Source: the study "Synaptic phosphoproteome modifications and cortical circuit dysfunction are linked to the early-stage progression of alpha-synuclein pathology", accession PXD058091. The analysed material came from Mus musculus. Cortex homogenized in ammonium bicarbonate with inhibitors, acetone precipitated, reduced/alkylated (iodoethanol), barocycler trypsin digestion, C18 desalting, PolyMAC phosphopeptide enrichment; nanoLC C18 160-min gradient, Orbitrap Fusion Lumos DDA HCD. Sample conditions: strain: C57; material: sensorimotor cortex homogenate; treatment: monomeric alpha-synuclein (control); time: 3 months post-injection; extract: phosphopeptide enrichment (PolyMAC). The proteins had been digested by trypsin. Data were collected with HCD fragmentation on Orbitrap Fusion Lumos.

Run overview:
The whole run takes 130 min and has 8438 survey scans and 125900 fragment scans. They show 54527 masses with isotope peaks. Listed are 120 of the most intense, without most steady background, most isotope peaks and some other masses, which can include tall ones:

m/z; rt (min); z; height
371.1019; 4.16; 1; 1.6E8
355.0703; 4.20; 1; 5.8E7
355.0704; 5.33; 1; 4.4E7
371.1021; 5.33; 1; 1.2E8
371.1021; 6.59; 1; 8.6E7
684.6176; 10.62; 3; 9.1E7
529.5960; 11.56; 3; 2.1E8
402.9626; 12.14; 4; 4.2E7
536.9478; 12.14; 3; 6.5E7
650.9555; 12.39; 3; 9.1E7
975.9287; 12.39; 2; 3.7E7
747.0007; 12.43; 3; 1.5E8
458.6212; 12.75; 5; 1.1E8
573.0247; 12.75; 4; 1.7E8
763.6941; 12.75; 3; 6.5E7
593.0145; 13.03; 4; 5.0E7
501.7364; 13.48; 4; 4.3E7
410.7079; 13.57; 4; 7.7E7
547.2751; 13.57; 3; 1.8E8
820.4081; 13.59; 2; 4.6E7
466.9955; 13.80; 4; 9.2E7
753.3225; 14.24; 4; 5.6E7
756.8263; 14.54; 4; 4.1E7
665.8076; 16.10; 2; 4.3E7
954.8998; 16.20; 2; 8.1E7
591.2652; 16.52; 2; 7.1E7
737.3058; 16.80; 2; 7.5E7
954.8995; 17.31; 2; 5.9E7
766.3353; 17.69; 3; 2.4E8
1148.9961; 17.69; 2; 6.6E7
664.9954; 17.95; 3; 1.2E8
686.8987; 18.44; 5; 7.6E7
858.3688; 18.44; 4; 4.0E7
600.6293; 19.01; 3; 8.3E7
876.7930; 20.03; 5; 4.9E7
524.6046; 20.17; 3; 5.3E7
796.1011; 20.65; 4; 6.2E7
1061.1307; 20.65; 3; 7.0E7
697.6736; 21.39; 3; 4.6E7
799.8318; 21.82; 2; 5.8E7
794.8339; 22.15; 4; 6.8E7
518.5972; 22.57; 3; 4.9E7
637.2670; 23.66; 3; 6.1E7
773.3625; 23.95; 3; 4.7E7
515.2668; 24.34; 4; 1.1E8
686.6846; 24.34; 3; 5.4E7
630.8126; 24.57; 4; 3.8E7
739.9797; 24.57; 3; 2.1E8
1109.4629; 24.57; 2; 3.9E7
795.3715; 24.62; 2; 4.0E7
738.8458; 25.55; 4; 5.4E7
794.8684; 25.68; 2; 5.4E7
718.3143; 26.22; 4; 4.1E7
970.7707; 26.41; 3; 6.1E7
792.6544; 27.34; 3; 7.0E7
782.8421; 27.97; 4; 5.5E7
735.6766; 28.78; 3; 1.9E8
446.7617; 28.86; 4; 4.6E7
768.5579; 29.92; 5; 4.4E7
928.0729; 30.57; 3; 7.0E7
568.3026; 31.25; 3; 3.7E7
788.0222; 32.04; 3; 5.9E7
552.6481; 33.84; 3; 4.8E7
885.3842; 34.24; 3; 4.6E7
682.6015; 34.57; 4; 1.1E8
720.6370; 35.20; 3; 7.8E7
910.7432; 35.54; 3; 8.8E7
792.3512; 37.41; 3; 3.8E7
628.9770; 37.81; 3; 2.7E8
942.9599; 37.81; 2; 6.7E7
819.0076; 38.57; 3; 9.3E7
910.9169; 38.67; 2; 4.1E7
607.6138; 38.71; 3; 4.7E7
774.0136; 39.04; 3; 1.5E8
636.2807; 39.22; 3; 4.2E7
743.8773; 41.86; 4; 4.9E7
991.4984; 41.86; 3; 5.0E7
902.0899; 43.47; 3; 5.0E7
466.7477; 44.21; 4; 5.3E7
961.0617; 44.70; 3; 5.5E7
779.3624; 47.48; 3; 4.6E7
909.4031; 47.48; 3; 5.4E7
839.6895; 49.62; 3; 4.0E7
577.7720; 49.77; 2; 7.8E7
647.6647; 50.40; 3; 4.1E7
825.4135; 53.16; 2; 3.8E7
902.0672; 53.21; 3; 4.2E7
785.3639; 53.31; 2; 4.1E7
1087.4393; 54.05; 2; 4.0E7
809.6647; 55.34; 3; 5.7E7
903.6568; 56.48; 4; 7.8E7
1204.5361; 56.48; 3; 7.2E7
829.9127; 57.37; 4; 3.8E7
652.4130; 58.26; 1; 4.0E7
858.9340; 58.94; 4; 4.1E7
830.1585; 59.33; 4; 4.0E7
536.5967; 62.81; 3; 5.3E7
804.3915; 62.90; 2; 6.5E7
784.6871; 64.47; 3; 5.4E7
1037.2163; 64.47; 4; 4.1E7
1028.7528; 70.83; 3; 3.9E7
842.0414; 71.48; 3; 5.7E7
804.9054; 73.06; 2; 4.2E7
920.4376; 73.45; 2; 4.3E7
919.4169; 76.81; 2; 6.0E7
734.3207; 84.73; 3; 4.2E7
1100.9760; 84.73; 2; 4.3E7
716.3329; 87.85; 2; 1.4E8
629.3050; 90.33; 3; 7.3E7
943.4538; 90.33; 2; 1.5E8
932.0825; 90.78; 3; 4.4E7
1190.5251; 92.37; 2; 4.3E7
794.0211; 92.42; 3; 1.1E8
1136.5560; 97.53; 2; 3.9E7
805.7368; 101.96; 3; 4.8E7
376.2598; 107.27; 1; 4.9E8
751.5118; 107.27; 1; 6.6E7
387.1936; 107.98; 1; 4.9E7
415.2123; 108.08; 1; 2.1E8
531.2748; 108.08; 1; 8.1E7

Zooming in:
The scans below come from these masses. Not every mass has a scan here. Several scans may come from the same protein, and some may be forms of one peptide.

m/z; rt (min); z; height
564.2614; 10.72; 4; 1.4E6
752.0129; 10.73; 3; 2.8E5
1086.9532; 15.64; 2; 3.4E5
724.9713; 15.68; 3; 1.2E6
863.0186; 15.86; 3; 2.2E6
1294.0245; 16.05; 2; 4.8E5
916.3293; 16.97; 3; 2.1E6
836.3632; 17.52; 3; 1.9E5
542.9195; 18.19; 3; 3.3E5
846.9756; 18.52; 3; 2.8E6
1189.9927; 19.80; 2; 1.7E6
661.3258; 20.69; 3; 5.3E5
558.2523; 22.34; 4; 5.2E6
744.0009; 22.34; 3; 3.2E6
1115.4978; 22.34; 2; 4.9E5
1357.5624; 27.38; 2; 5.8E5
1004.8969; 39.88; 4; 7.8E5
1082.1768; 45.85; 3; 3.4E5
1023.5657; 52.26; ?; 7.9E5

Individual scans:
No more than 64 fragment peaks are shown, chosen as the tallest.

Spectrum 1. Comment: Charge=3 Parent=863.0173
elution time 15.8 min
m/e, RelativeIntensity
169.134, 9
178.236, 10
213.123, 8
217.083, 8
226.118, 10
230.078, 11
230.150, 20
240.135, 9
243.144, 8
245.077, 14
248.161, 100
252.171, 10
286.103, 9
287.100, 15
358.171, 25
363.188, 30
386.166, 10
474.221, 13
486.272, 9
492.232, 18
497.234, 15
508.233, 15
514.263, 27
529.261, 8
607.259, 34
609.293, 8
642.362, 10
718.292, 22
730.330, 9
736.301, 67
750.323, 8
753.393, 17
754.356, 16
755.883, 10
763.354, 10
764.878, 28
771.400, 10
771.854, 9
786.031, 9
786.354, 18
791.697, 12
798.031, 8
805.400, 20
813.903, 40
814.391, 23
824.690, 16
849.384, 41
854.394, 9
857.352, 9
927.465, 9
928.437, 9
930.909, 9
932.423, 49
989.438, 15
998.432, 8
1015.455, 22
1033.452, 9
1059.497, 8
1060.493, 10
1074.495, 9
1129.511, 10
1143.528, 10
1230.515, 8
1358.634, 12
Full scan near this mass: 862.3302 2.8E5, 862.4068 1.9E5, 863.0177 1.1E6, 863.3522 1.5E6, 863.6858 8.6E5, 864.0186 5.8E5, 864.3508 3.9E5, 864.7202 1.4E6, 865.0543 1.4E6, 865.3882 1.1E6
Fragment assignments:
y2 +TK 248.161
y3 +D 363.188
y4 +E 492.232
y5 +D 607.259
y6 +E 736.301
y7 +I 849.384
b2 +KN 243.144
b3 +D 358.171
b5 +GV 514.263
b6 +K 642.362
b7 +E 771.400
y2-H2O 230.150
y4-H2O 474.221
y6-H2O 718.292
y8-H3PO4 932.423
b2-NH3 226.118
b5-NH3 497.234
b7-H2O 753.393
b9-NH3 928.437
b11-H3PO4 1143.528
b13-H3PO4 1358.634
b14-H3PO4 2+ 730.330
int ES 217.083
int ND 230.078
int ED 245.077
int NDG 287.100
int NDGV 386.166
Putative peptide: KNDGVKESSES(+79.97)TNTT(+79.97)IEDEDTK
Match probability: 0.40
Close rivals: KNDGVKESSEST(+79.97)NTT(+79.97)IEDEDTK (0.25); KNDGVKESSES(+79.97)TNT(+79.97)TIEDEDTK (0.05); KNDGVKESSES(+79.97)T(+79.97)NTTIEDEDTK (0.05)
Same sequence; the site is what is uncertain.
Source protein: Calcium/calmodulin-dependent protein kinase type II subunit alpha (Camk2a, P11798), if the peptide is right

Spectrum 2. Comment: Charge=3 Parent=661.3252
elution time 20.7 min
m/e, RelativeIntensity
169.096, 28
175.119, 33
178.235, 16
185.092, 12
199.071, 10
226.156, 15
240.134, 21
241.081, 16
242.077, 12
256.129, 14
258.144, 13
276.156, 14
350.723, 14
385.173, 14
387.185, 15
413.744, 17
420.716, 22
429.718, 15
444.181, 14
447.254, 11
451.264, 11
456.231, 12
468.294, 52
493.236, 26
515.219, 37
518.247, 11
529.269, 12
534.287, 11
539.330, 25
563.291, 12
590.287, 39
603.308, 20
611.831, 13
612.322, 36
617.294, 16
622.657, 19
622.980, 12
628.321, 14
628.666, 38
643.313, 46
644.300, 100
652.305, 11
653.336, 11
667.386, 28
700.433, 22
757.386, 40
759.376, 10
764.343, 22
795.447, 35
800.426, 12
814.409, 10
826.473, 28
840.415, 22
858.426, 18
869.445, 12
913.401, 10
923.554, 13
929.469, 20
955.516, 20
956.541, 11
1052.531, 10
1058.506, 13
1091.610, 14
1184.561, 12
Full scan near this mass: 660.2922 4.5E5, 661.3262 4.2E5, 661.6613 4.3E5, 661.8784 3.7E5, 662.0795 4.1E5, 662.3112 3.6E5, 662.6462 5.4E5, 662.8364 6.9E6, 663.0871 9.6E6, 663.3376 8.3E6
Fragment assignments:
y6 700.433
y6 2+ 350.723
b5 529.269
b6 +D 644.300
b7 +I 757.386
b8 +T 858.426
b8 2+ 429.718
b9 +A 929.469
b10 +E 1058.506
y2-NH3 258.144
y8-H3PO4 826.473
y8-H3PO4 2+ 413.744
y9-H3PO4 955.516
y9-H2O 2+ 518.247
b8-H2O 840.415
b8-H2O 2+ 420.716
b9-H2O 2+ 456.231
b12-H3PO4 1184.561
b17-H3PO4 2+ 869.445
precursor-H3PO4 3+ 628.666
Putative peptide: RSPSTDITAEGS(+79.97)PTKVQK
Match probability: 0.90
Close rivals: -
Source protein: Potassium voltage-gated channel subfamily KQT member 5 (Kcnq5, Q9JK45)

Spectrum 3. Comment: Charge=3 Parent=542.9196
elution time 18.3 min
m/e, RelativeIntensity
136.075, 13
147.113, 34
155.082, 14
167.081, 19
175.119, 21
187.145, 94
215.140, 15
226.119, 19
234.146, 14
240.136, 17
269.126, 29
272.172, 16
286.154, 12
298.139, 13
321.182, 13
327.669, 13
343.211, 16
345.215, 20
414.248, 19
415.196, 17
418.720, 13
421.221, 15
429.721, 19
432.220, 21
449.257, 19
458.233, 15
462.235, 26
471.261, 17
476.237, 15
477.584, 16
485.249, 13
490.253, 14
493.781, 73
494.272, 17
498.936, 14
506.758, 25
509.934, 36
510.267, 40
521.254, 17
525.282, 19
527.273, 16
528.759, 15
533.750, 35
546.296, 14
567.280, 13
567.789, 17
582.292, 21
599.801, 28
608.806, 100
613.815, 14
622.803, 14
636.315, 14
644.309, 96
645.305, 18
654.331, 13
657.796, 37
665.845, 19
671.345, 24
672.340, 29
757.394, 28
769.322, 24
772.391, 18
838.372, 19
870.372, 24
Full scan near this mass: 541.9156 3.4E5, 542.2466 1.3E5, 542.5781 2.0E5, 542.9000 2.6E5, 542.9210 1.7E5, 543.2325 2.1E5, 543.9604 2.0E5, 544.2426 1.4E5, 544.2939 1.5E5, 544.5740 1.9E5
Relative to scan 2, this peptide measures about 355.22 Da lighter. The peaks in common include scan 2's b6, b7 and b8 2+. Shifted by that mass: scan 2's y6 to 345.215 (y3 here).
Fragment assignments:
y1 +K 147.113
y3 +PT 345.215
y7 769.322
y8 +T 870.372
b6 644.309
b7 +I 757.394
b8 2+ +T 429.721
y5-H3PO4 471.261
y7-H3PO4 671.345
y8-H3PO4 772.391
b10-NH3 2+ 521.254
precursor-H3PO4 3+ 510.267
Putative peptide: RSPSTDITAEGS(+79.97)PTK
Match probability: 0.75
Close rivals: RSPSTDITAEGSPT(+79.97)K (0.15)
Same sequence; the site is what is uncertain.
Source protein: Potassium voltage-gated channel subfamily KQT member 5 (Kcnq5, Q9JK45)

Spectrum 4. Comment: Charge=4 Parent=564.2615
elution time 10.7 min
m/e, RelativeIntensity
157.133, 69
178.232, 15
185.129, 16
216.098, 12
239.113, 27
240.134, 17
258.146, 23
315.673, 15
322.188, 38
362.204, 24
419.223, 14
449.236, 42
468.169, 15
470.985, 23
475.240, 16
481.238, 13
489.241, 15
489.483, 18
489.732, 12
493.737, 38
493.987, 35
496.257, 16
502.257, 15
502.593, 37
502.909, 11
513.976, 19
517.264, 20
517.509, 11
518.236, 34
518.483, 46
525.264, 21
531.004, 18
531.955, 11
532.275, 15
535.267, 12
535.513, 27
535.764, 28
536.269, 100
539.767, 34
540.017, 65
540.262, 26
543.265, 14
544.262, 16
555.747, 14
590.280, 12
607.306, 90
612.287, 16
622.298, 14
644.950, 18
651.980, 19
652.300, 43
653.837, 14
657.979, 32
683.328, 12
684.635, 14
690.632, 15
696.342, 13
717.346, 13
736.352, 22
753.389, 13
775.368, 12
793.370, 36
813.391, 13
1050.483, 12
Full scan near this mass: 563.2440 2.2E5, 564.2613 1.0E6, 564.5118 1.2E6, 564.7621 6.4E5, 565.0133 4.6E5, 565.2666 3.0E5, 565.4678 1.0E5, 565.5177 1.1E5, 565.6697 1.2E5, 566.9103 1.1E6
Fragment assignments:
y3 +SQK 362.204
y4 +S 449.236
y5 +S 536.269
y6 +A 607.306
y7 +E 736.352
y8 +G 793.370
y10 +EQ 1050.483
y12 2+ +KK 653.837
y14 3+ +PT 502.257
y17 3+ +TC(+57.02)S(+79.97) 644.950
y18 3+ +H 690.632
b2 +AL 185.129
b3 +H 322.188
y2-NH3 258.146
y6-NH3 590.280
y8-H2O 775.368
a2 157.133
precursor-H3PO4 4+ 539.767
precursor-H3PO4 4+ M+1 540.017
Putative peptide: ALHTC(+57.02)S(+79.97)PTKKEQGEASSSQK
Match probability: 0.90
Close rivals: ALHT(+79.97)C(+57.02)SPTKKEQGEASSSQK (0.05)
Same sequence; the site is what is uncertain.
Source protein: Potassium voltage-gated channel subfamily KQT member 5 (Kcnq5, Q9JK45)

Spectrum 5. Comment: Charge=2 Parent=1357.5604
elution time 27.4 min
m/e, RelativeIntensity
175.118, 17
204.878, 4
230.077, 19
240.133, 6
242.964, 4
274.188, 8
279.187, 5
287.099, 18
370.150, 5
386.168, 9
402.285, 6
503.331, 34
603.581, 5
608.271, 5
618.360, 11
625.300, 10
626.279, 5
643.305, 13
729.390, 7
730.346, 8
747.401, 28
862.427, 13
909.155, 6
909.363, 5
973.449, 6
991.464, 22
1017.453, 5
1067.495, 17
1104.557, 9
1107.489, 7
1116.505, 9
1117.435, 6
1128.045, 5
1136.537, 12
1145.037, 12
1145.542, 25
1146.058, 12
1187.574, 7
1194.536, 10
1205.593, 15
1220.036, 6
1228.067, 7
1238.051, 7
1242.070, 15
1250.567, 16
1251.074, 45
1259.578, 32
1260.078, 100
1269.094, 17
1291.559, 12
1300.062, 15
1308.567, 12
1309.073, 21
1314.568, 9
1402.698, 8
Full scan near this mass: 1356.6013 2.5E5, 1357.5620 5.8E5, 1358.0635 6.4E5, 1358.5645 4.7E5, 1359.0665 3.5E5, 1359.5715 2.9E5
Fragment assignments:
y1 +R 175.118
y2 +V 274.188
y3 +K 402.285
y4 +T 503.331
y5 +D 618.360
y6 +E 747.401
y7 +D 862.427
y8 +E 991.464
y9 +I 1104.557
y10 +T 1205.593
b2 +ND 230.077
b3 +G 287.099
b4 +V 386.168
b6 +KE 643.305
b7 +S 730.346
y6-H2O 729.390
y8-H2O 973.449
y12-H3PO4 1402.698
b6-H2O 625.300
b6-NH3 626.279
precursor-H3PO4 2+ 1308.567
precursor-H3PO4 2+ M+1 1309.073
Putative peptide: NDGVKESS(+79.97)ESTNT(+79.97)TIEDEDTKVR
Match probability: 0.25
Close rivals: NDGVKESSES(+79.97)TNT(+79.97)TIEDEDTKVR (0.15); NDGVKESS(+79.97)ES(+79.97)TNTTIEDEDTKVR (0.10); NDGVKESSEST(+79.97)NT(+79.97)TIEDEDTKVR (0.10)
Same sequence; the site is what is uncertain.
Source protein: Calcium/calmodulin-dependent protein kinase type II subunit alpha (Camk2a, P11798), if the peptide is right

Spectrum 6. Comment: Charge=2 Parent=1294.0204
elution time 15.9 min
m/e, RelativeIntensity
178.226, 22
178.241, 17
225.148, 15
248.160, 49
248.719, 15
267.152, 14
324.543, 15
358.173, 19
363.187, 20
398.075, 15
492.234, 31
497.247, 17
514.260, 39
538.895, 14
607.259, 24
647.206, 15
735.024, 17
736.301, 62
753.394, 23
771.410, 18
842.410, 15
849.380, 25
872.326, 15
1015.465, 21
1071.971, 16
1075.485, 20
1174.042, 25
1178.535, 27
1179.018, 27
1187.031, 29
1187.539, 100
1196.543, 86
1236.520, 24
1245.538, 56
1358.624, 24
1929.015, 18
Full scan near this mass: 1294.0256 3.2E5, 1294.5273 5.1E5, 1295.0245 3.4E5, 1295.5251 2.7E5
Fragment assignments:
y2 +TK 248.160
y3 +D 363.187
y4 +E 492.234
y5 +D 607.259
y6 +E 736.301
y7 +I 849.380
b3 +KND 358.173
b5 +GV 514.260
b7 +KE 771.410
b7-H2O 753.394
Putative peptide: KNDGVKESS(+79.97)ES(+79.97)TNTTIEDEDTK
Match probability: 0.10
Close rivals: KNDGVKESS(+79.97)ESTNT(+79.97)TIEDEDTK (0.10); KNDGVKESS(+79.97)ESTNTT(+79.97)IEDEDTK (0.10); KNDGVKESSES(+79.97)TNT(+79.97)TIEDEDTK (0.10)
Same sequence; the site is what is uncertain.
Source protein: Calcium/calmodulin-dependent protein kinase type II subunit alpha (Camk2a, P11798), if the peptide is right

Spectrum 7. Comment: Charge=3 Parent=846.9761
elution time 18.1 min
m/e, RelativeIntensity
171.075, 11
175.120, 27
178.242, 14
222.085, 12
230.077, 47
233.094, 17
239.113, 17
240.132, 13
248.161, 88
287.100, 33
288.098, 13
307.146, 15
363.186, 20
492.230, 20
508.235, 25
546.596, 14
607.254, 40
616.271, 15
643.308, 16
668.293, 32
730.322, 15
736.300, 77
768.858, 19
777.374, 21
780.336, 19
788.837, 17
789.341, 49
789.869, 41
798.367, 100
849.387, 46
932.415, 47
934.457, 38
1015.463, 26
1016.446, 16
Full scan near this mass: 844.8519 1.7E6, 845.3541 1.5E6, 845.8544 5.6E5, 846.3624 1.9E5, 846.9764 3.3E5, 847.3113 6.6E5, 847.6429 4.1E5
Fragment assignments:
y2 +TK 248.161
y3 +D 363.186
y4 +E 492.230
y5 +D 607.254
y6 +E 736.300
y7 +I 849.387
b2 +ND 230.077
b3 +G 287.100
b6 +VKE 643.308
y8-H2O 932.415
y12-H3PO4 2+ 668.293
Putative peptide: NDGVKES(+79.97)S(+79.97)EST(+79.97)NTTIEDEDTK
Match probability: 0.10
Close rivals: NDGVKES(+79.97)S(+79.97)ES(+79.97)TNTTIEDEDTK (0.05); NDGVKESS(+79.97)ES(+79.97)TNTT(+79.97)IEDEDTK (0.05); NDGVKES(+79.97)SES(+79.97)TNTT(+79.97)IEDEDTK (0.05)
Same sequence; the site is what is uncertain.
Source protein: Calcium/calmodulin-dependent protein kinase type II subunit alpha (Camk2a, P11798), if the peptide is right

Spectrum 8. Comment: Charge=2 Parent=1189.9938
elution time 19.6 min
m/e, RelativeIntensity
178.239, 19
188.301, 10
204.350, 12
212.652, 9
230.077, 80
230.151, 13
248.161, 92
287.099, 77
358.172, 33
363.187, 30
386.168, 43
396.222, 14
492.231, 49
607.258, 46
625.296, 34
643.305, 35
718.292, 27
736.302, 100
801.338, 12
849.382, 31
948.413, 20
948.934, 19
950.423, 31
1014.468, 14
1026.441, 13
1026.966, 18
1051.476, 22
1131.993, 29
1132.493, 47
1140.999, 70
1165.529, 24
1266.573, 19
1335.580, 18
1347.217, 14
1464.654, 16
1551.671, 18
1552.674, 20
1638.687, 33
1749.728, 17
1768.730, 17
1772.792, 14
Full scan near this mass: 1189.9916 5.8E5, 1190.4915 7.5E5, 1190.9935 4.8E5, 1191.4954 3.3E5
Fragment assignments:
y2 +TK 248.161
y3 +D 363.187
y4 +E 492.231
y5 +D 607.258
y6 +E 736.302
y7 +I 849.382
y8 +T 950.423
y9 +T 1051.476
y10 +N 1165.529
y11 +T 1266.573
b2 +ND 230.077
b3 +G 287.099
b4 +V 386.168
b6 +KE 643.305
y2-H2O 230.151
y6-H2O 718.292
y12-H3PO4 1335.580
y14-H3PO4 1551.671
y15-H3PO4 1638.687
y17-H3PO4 2+ 948.413
b6-H2O 625.296
a4 358.172
precursor-H3PO4 2+ 1140.999
y14-H3PO4 M+1 1552.674
Putative peptide: NDGVKESSES(+79.97)TNTTIEDEDTK
Match probability: 0.65
Close rivals: NDGVKESS(+79.97)ESTNTTIEDEDTK (0.20); NDGVKES(+79.97)SESTNTTIEDEDTK (0.10)
Same sequence; the site is what is uncertain.
Source protein: Calcium/calmodulin-dependent protein kinase type II subunit alpha (Camk2a, P11798)

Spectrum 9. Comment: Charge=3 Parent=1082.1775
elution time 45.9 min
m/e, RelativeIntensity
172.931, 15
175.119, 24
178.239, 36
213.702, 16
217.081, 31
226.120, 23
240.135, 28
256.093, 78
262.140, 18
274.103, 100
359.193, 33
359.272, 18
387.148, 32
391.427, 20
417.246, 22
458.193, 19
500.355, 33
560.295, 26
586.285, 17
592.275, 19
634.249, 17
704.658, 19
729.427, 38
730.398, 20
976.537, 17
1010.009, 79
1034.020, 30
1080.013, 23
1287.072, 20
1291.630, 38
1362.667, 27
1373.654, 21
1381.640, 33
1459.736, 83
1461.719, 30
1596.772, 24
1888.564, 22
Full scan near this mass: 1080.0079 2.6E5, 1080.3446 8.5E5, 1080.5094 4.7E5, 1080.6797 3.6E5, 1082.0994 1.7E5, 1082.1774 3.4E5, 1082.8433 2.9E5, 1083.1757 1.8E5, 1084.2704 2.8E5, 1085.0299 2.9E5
Fragment assignments:
y1 +R 175.119
y4 +VII 500.355
y6 +ND 729.427
y12 1291.630
y13 +A 1362.667
y14 +P 1459.736
y15 +H 1596.772
y19 2+ 1010.009
b3 +ASD 274.103
b3-H2O 256.093
int TD 217.081
int PAG 226.120
int PSSD 387.148
int PSSDAK 586.285
Putative peptide: ASDIPSSDAKSS(+79.97)PPVEHPAGTSTTDNDVIIR
Match probability: 0.45
Close rivals: ASDIPS(+79.97)SDAKSSPPVEHPAGTSTTDNDVIIR (0.20); ASDIPSS(+79.97)DAKSSPPVEHPAGTSTTDNDVIIR (0.10); ASDIPSSDAKS(+79.97)SPPVEHPAGTSTTDNDVIIR (0.10)
Same sequence; the site is what is uncertain.
Source protein: Ankycorbin (Rai14, Q9EP71)

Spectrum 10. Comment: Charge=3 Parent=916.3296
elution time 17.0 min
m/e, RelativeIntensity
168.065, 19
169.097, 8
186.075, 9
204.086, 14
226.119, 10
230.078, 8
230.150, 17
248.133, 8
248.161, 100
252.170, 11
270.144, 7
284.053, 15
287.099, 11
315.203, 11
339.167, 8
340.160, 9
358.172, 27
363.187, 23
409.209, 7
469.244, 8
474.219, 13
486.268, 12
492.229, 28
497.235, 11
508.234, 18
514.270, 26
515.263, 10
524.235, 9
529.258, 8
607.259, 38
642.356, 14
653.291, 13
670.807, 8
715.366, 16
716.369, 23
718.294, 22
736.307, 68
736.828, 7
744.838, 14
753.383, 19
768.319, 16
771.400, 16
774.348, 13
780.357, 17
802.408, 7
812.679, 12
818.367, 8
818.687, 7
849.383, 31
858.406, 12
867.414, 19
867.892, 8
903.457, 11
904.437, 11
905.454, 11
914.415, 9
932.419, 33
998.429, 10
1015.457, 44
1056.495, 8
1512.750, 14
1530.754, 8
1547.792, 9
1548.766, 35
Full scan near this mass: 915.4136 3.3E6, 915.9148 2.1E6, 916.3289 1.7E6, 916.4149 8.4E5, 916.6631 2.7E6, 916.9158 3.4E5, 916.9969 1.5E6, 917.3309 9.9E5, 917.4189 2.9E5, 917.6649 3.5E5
Fragment assignments:
y2 +TK 248.161
y3 +D 363.187
y4 +E 492.229
y5 +D 607.259
y6 +E 736.307
y7 +I 849.383
b3 +KND 358.172
b6 +GVK 642.356
b7 +E 771.400
y2-H2O 230.150
y4-H2O 474.219
y6-H2O 718.294
y8-H3PO4 932.419
b2-NH3 226.119
b3-H2O 340.160
b5-NH3 497.235
b7-H2O 753.383
b10-H3PO4 1056.495
int ND 230.078
int NDG 287.099
Putative peptide: KNDGVKES(+79.97)SES(+79.97)T(+79.97)NTT(+79.97)IEDEDTK
Match probability: 0.25
Close rivals: KNDGVKESS(+79.97)ES(+79.97)T(+79.97)NTT(+79.97)IEDEDTK (0.15); KNDGVKES(+79.97)SES(+79.97)TNT(+79.97)T(+79.97)IEDEDTK (0.10); KNDGVKES(+79.97)SES(+79.97)T(+79.97)NT(+79.97)TIEDEDTK (0.10)
Same sequence; the site is what is uncertain.
Source protein: Calcium/calmodulin-dependent protein kinase type II subunit alpha (Camk2a, P11798), if the peptide is right

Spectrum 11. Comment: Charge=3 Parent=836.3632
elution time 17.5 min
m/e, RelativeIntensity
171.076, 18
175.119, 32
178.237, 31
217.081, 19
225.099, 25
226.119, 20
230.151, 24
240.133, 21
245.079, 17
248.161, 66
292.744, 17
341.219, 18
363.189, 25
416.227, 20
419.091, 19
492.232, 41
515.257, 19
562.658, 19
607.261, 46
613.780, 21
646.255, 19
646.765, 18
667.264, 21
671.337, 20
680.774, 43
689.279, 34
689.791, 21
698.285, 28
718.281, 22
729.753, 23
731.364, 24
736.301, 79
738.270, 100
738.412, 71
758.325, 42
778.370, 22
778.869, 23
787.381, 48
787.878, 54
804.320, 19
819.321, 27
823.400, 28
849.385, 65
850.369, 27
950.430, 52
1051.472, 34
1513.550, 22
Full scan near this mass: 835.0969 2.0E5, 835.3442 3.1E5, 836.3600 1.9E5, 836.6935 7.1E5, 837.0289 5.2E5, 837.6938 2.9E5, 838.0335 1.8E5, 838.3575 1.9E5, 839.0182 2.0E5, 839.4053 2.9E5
Fragment assignments:
y2 +TK 248.161
y3 +D 363.189
y4 +E 492.232
y5 +D 607.261
y6 +E 736.301
y7 +I 849.385
y8 +T 950.430
y9 +T 1051.472
y2-H2O 230.151
y6-H2O 718.281
b2-NH3 226.119
b3-NH3 2+ 171.076
Putative peptide: KNDGVKESSES(+79.97)TNTTIEDEDTK
Match probability: 0.25
Close rivals: KNDGVKESS(+79.97)ESTNTTIEDEDTK (0.25); KNDGVKES(+79.97)SESTNTTIEDEDTK (0.20); KNDGVKESSEST(+79.97)NTTIEDEDTK (0.20)
Same sequence; the site is what is uncertain.
Source protein: Calcium/calmodulin-dependent protein kinase type II subunit alpha (Camk2a, P11798)

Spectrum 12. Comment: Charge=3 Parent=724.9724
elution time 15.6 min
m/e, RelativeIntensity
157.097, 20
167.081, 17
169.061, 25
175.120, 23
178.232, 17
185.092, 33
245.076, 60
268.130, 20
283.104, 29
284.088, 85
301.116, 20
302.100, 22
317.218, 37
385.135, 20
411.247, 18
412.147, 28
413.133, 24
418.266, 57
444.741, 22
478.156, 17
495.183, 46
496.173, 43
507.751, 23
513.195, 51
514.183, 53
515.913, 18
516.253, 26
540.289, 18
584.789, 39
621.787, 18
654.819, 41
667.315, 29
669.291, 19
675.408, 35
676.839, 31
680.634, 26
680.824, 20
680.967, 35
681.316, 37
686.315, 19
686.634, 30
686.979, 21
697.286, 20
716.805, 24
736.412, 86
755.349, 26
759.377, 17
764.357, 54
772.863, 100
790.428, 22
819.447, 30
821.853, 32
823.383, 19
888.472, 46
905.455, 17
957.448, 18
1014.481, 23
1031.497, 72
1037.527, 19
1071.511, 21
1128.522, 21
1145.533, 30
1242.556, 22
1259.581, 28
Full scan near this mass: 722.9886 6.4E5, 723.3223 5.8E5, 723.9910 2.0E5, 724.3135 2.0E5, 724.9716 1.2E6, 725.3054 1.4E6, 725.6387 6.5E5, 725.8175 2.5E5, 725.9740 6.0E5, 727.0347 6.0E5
Fragment assignments:
y3 +GLK 317.218
y4 +T 418.266
y6 +EK 675.408
y7 +D 790.428
y8 +D 905.455
y15 2+ 821.853
b3 +QGD 301.116
y10-H3PO4 1031.497
y10-H3PO4 2+ 516.253
y11-H3PO4 1145.533
y12-H3PO4 1259.581
y13-H3PO4 2+ 680.824
y15-H3PO4 2+ 772.863
y16-H3PO4 2+ 823.383
b2-NH3 169.061
b3-H2O 283.104
b3-NH3 284.088
b4-H2O 412.147
b4-NH3 413.133
b5-H2O 513.195
b5-NH3 514.183
b7-H2O 697.286
int PS-CO 157.097
int PS-H2O 167.081
int PS 185.092
int DE 245.076
int GDE 302.100
Putative peptide: QGDETPSTNNGS(+79.97)DDEKTGLK
Match probability: 0.99
Close rivals: -
Source protein: Rab GTPase-activating protein 1 (Rabgap1, A2AWA9)

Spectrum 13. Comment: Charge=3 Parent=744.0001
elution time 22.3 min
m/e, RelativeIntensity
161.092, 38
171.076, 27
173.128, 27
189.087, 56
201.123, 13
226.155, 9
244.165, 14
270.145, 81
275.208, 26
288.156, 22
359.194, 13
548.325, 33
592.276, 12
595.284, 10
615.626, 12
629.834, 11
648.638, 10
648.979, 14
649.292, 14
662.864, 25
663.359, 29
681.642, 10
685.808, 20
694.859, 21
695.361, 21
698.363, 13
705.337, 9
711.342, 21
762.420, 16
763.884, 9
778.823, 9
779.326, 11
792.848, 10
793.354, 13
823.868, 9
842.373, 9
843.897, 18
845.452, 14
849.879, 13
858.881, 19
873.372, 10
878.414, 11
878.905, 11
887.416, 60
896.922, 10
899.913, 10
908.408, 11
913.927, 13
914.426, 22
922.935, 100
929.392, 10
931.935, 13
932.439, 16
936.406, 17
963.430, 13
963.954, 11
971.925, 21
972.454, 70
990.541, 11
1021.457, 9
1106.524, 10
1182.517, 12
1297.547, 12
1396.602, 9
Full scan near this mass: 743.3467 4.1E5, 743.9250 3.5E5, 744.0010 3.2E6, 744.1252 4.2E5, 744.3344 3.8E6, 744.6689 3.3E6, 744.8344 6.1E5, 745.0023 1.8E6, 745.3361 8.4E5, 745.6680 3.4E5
Fragment assignments:
y2 +KK 275.208
y4 +C(+57.02)L 548.325
y6 +VD 762.420
y14 2+ 936.406
y15 2+ +A 971.925
y16 2+ +V 1021.457
b2 +ST 189.087
b3 +V 288.156
b4 +A 359.194
y7-H3PO4 845.452
y9-H2O 1182.517
y10-H3PO4 2+ 629.834
y11-H3PO4 2+ 698.363
y12-H3PO4 2+ 763.884
y13-H3PO4 2+ 843.897
y14-H3PO4 2+ 887.416
y15-H3PO4 2+ 922.935
b2-H2O 171.076
b3-H2O 270.145
b12-H3PO4 2+ 685.808
b14-H3PO4 2+ 792.848
a2 161.092
precursor-H3PO4 3+ 711.342
int TV-CO 173.128
int TV 201.123
b14-H3PO4 2+ M+1 793.354
Putative peptide: STVASC(+57.02)MHRQET(+79.97)VDC(+57.02)LKK
Match probability: 0.99
Close rivals: -
Source protein: Calcium/calmodulin-dependent protein kinase type II subunit alpha (Camk2a, P11798)

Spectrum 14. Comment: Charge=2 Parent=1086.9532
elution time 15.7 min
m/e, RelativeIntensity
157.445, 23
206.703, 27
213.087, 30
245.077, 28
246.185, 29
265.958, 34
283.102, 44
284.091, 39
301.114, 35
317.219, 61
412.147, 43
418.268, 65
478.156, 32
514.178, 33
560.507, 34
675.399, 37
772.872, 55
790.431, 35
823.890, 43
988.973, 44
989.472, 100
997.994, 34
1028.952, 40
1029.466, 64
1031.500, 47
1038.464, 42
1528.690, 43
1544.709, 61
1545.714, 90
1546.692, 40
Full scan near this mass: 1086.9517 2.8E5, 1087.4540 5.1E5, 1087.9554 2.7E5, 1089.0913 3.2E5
The same neutral mass as scan 12, at another charge and at about the same time. Recurring here: scan 12's b3, y3, y4, y6 and y7.
Fragment assignments:
y3 +GLK 317.219
y4 +T 418.268
y6 +EK 675.399
y7 +D 790.431
b3 +QGD 301.114
y10-H3PO4 1031.500
y15-H3PO4 1544.709
y15-H3PO4 2+ 772.872
b3-H2O 283.102
b3-NH3 284.091
b4-H2O 412.147
b5-NH3 514.178
int DE 245.077
y15-H3PO4 M+1 1545.714
Putative peptide: QGDETPSTNNGS(+79.97)DDEKTGLK
Match probability: 0.80
Close rivals: QGDETPS(+79.97)TNNGSDDEKTGLK (0.05)
Same sequence; the site is what is uncertain.
Source protein: Rab GTPase-activating protein 1 (Rabgap1, A2AWA9)

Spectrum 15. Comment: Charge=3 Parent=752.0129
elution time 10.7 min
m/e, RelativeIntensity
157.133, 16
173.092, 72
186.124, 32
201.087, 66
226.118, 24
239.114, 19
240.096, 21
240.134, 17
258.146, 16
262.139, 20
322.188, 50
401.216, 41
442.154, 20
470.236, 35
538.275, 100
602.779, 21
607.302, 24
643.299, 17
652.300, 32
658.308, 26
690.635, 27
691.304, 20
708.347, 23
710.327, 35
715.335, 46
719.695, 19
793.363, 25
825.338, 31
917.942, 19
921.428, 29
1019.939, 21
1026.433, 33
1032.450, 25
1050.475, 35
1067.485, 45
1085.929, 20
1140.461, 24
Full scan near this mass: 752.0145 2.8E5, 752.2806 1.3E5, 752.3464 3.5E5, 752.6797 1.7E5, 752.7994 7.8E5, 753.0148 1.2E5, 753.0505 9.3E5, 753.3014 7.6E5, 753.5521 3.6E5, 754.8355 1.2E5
Same neutral mass as scan 4, at another charge and at about the same time. Shared peaks include scan 4's b3, y6, y8, y10 and y18 3+.
Fragment assignments:
y6 607.302
y8 +GE 793.363
y9 +Q 921.428
y10 +E 1050.475
y18 3+ 690.635
b3 +ALH 322.188
b10 2+ 602.779
y2-NH3 258.146
y3-NH3 2+ 173.092
y10-H2O 1032.450
y17-H3PO4 2+ 917.942
y18-H2O 2+ 1026.433
b6-H3PO4 652.300
b11-H2O 2+ 658.308
a2 157.133
Putative peptide: ALHTC(+57.02)S(+79.97)PTKKEQGEASSSQK
Match probability: 0.65
Close rivals: ALHTC(+57.02)SPT(+79.97)KKEQGEASSSQK (0.20)
Same sequence; the site is what is uncertain.
Source protein: Potassium voltage-gated channel subfamily KQT member 5 (Kcnq5, Q9JK45)

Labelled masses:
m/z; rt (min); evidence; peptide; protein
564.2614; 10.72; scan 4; ALHTC(+57.02)S(+79.97)PTKKEQGEASSSQK (site uncertain); Kcnq5
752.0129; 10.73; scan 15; ALHTC(+57.02)S(+79.97)PTKKEQGEASSSQK (site uncertain); Kcnq5
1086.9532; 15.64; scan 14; QGDETPSTNNGS(+79.97)DDEKTGLK (site uncertain); Rabgap1
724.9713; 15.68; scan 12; QGDETPSTNNGS(+79.97)DDEKTGLK; Rabgap1
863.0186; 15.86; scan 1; KNDGVKESSES(+79.97)TNTT(+79.97)IEDEDTK (only a guess); Camk2a, if the peptide is right
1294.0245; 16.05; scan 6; KNDGVKESS(+79.97)ES(+79.97)TNTTIEDEDTK (only a guess); Camk2a, if the peptide is right
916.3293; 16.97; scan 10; KNDGVKES(+79.97)SES(+79.97)T(+79.97)NTT(+79.97)IEDEDTK (only a guess); Camk2a, if the peptide is right
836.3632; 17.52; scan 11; KNDGVKESSES(+79.97)TNTTIEDEDTK (site uncertain); Camk2a
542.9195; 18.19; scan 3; RSPSTDITAEGS(+79.97)PTK (site uncertain); Kcnq5
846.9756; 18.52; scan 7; NDGVKES(+79.97)S(+79.97)EST(+79.97)NTTIEDEDTK (only a guess); Camk2a, if the peptide is right
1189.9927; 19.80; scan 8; NDGVKESSES(+79.97)TNTTIEDEDTK (site uncertain); Camk2a
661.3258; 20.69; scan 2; RSPSTDITAEGS(+79.97)PTKVQK; Kcnq5
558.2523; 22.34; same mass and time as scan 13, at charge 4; STVASC(+57.02)MHRQET(+79.97)VDC(+57.02)LKK; Camk2a
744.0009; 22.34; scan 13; STVASC(+57.02)MHRQET(+79.97)VDC(+57.02)LKK; Camk2a
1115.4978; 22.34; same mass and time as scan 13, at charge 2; STVASC(+57.02)MHRQET(+79.97)VDC(+57.02)LKK; Camk2a
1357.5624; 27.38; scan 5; NDGVKESS(+79.97)ESTNT(+79.97)TIEDEDTKVR (only a guess); Camk2a, if the peptide is right
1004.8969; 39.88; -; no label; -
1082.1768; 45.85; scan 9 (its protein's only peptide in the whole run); ASDIPSSDAKSS(+79.97)PPVEHPAGTSTTDNDVIIR (site uncertain); Rai14 (rests on one peptide)
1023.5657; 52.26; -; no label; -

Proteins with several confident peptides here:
- Scans 2, 3, 4 and 15: 3 peptides of Potassium voltage-gated channel subfamily KQT member 5 (Kcnq5, Q9JK45). These scans cover residues 400-419 and 447-464 of its 933 residues.
- Scans 8, 11 and 13: 3 peptides of Calcium/calmodulin-dependent protein kinase type II subunit alpha (Camk2a, P11798). These scans cover residues 275-292 and 323-344 of its 478 residues. Scans 1, 5, 6, 7 and 10 may belong here too.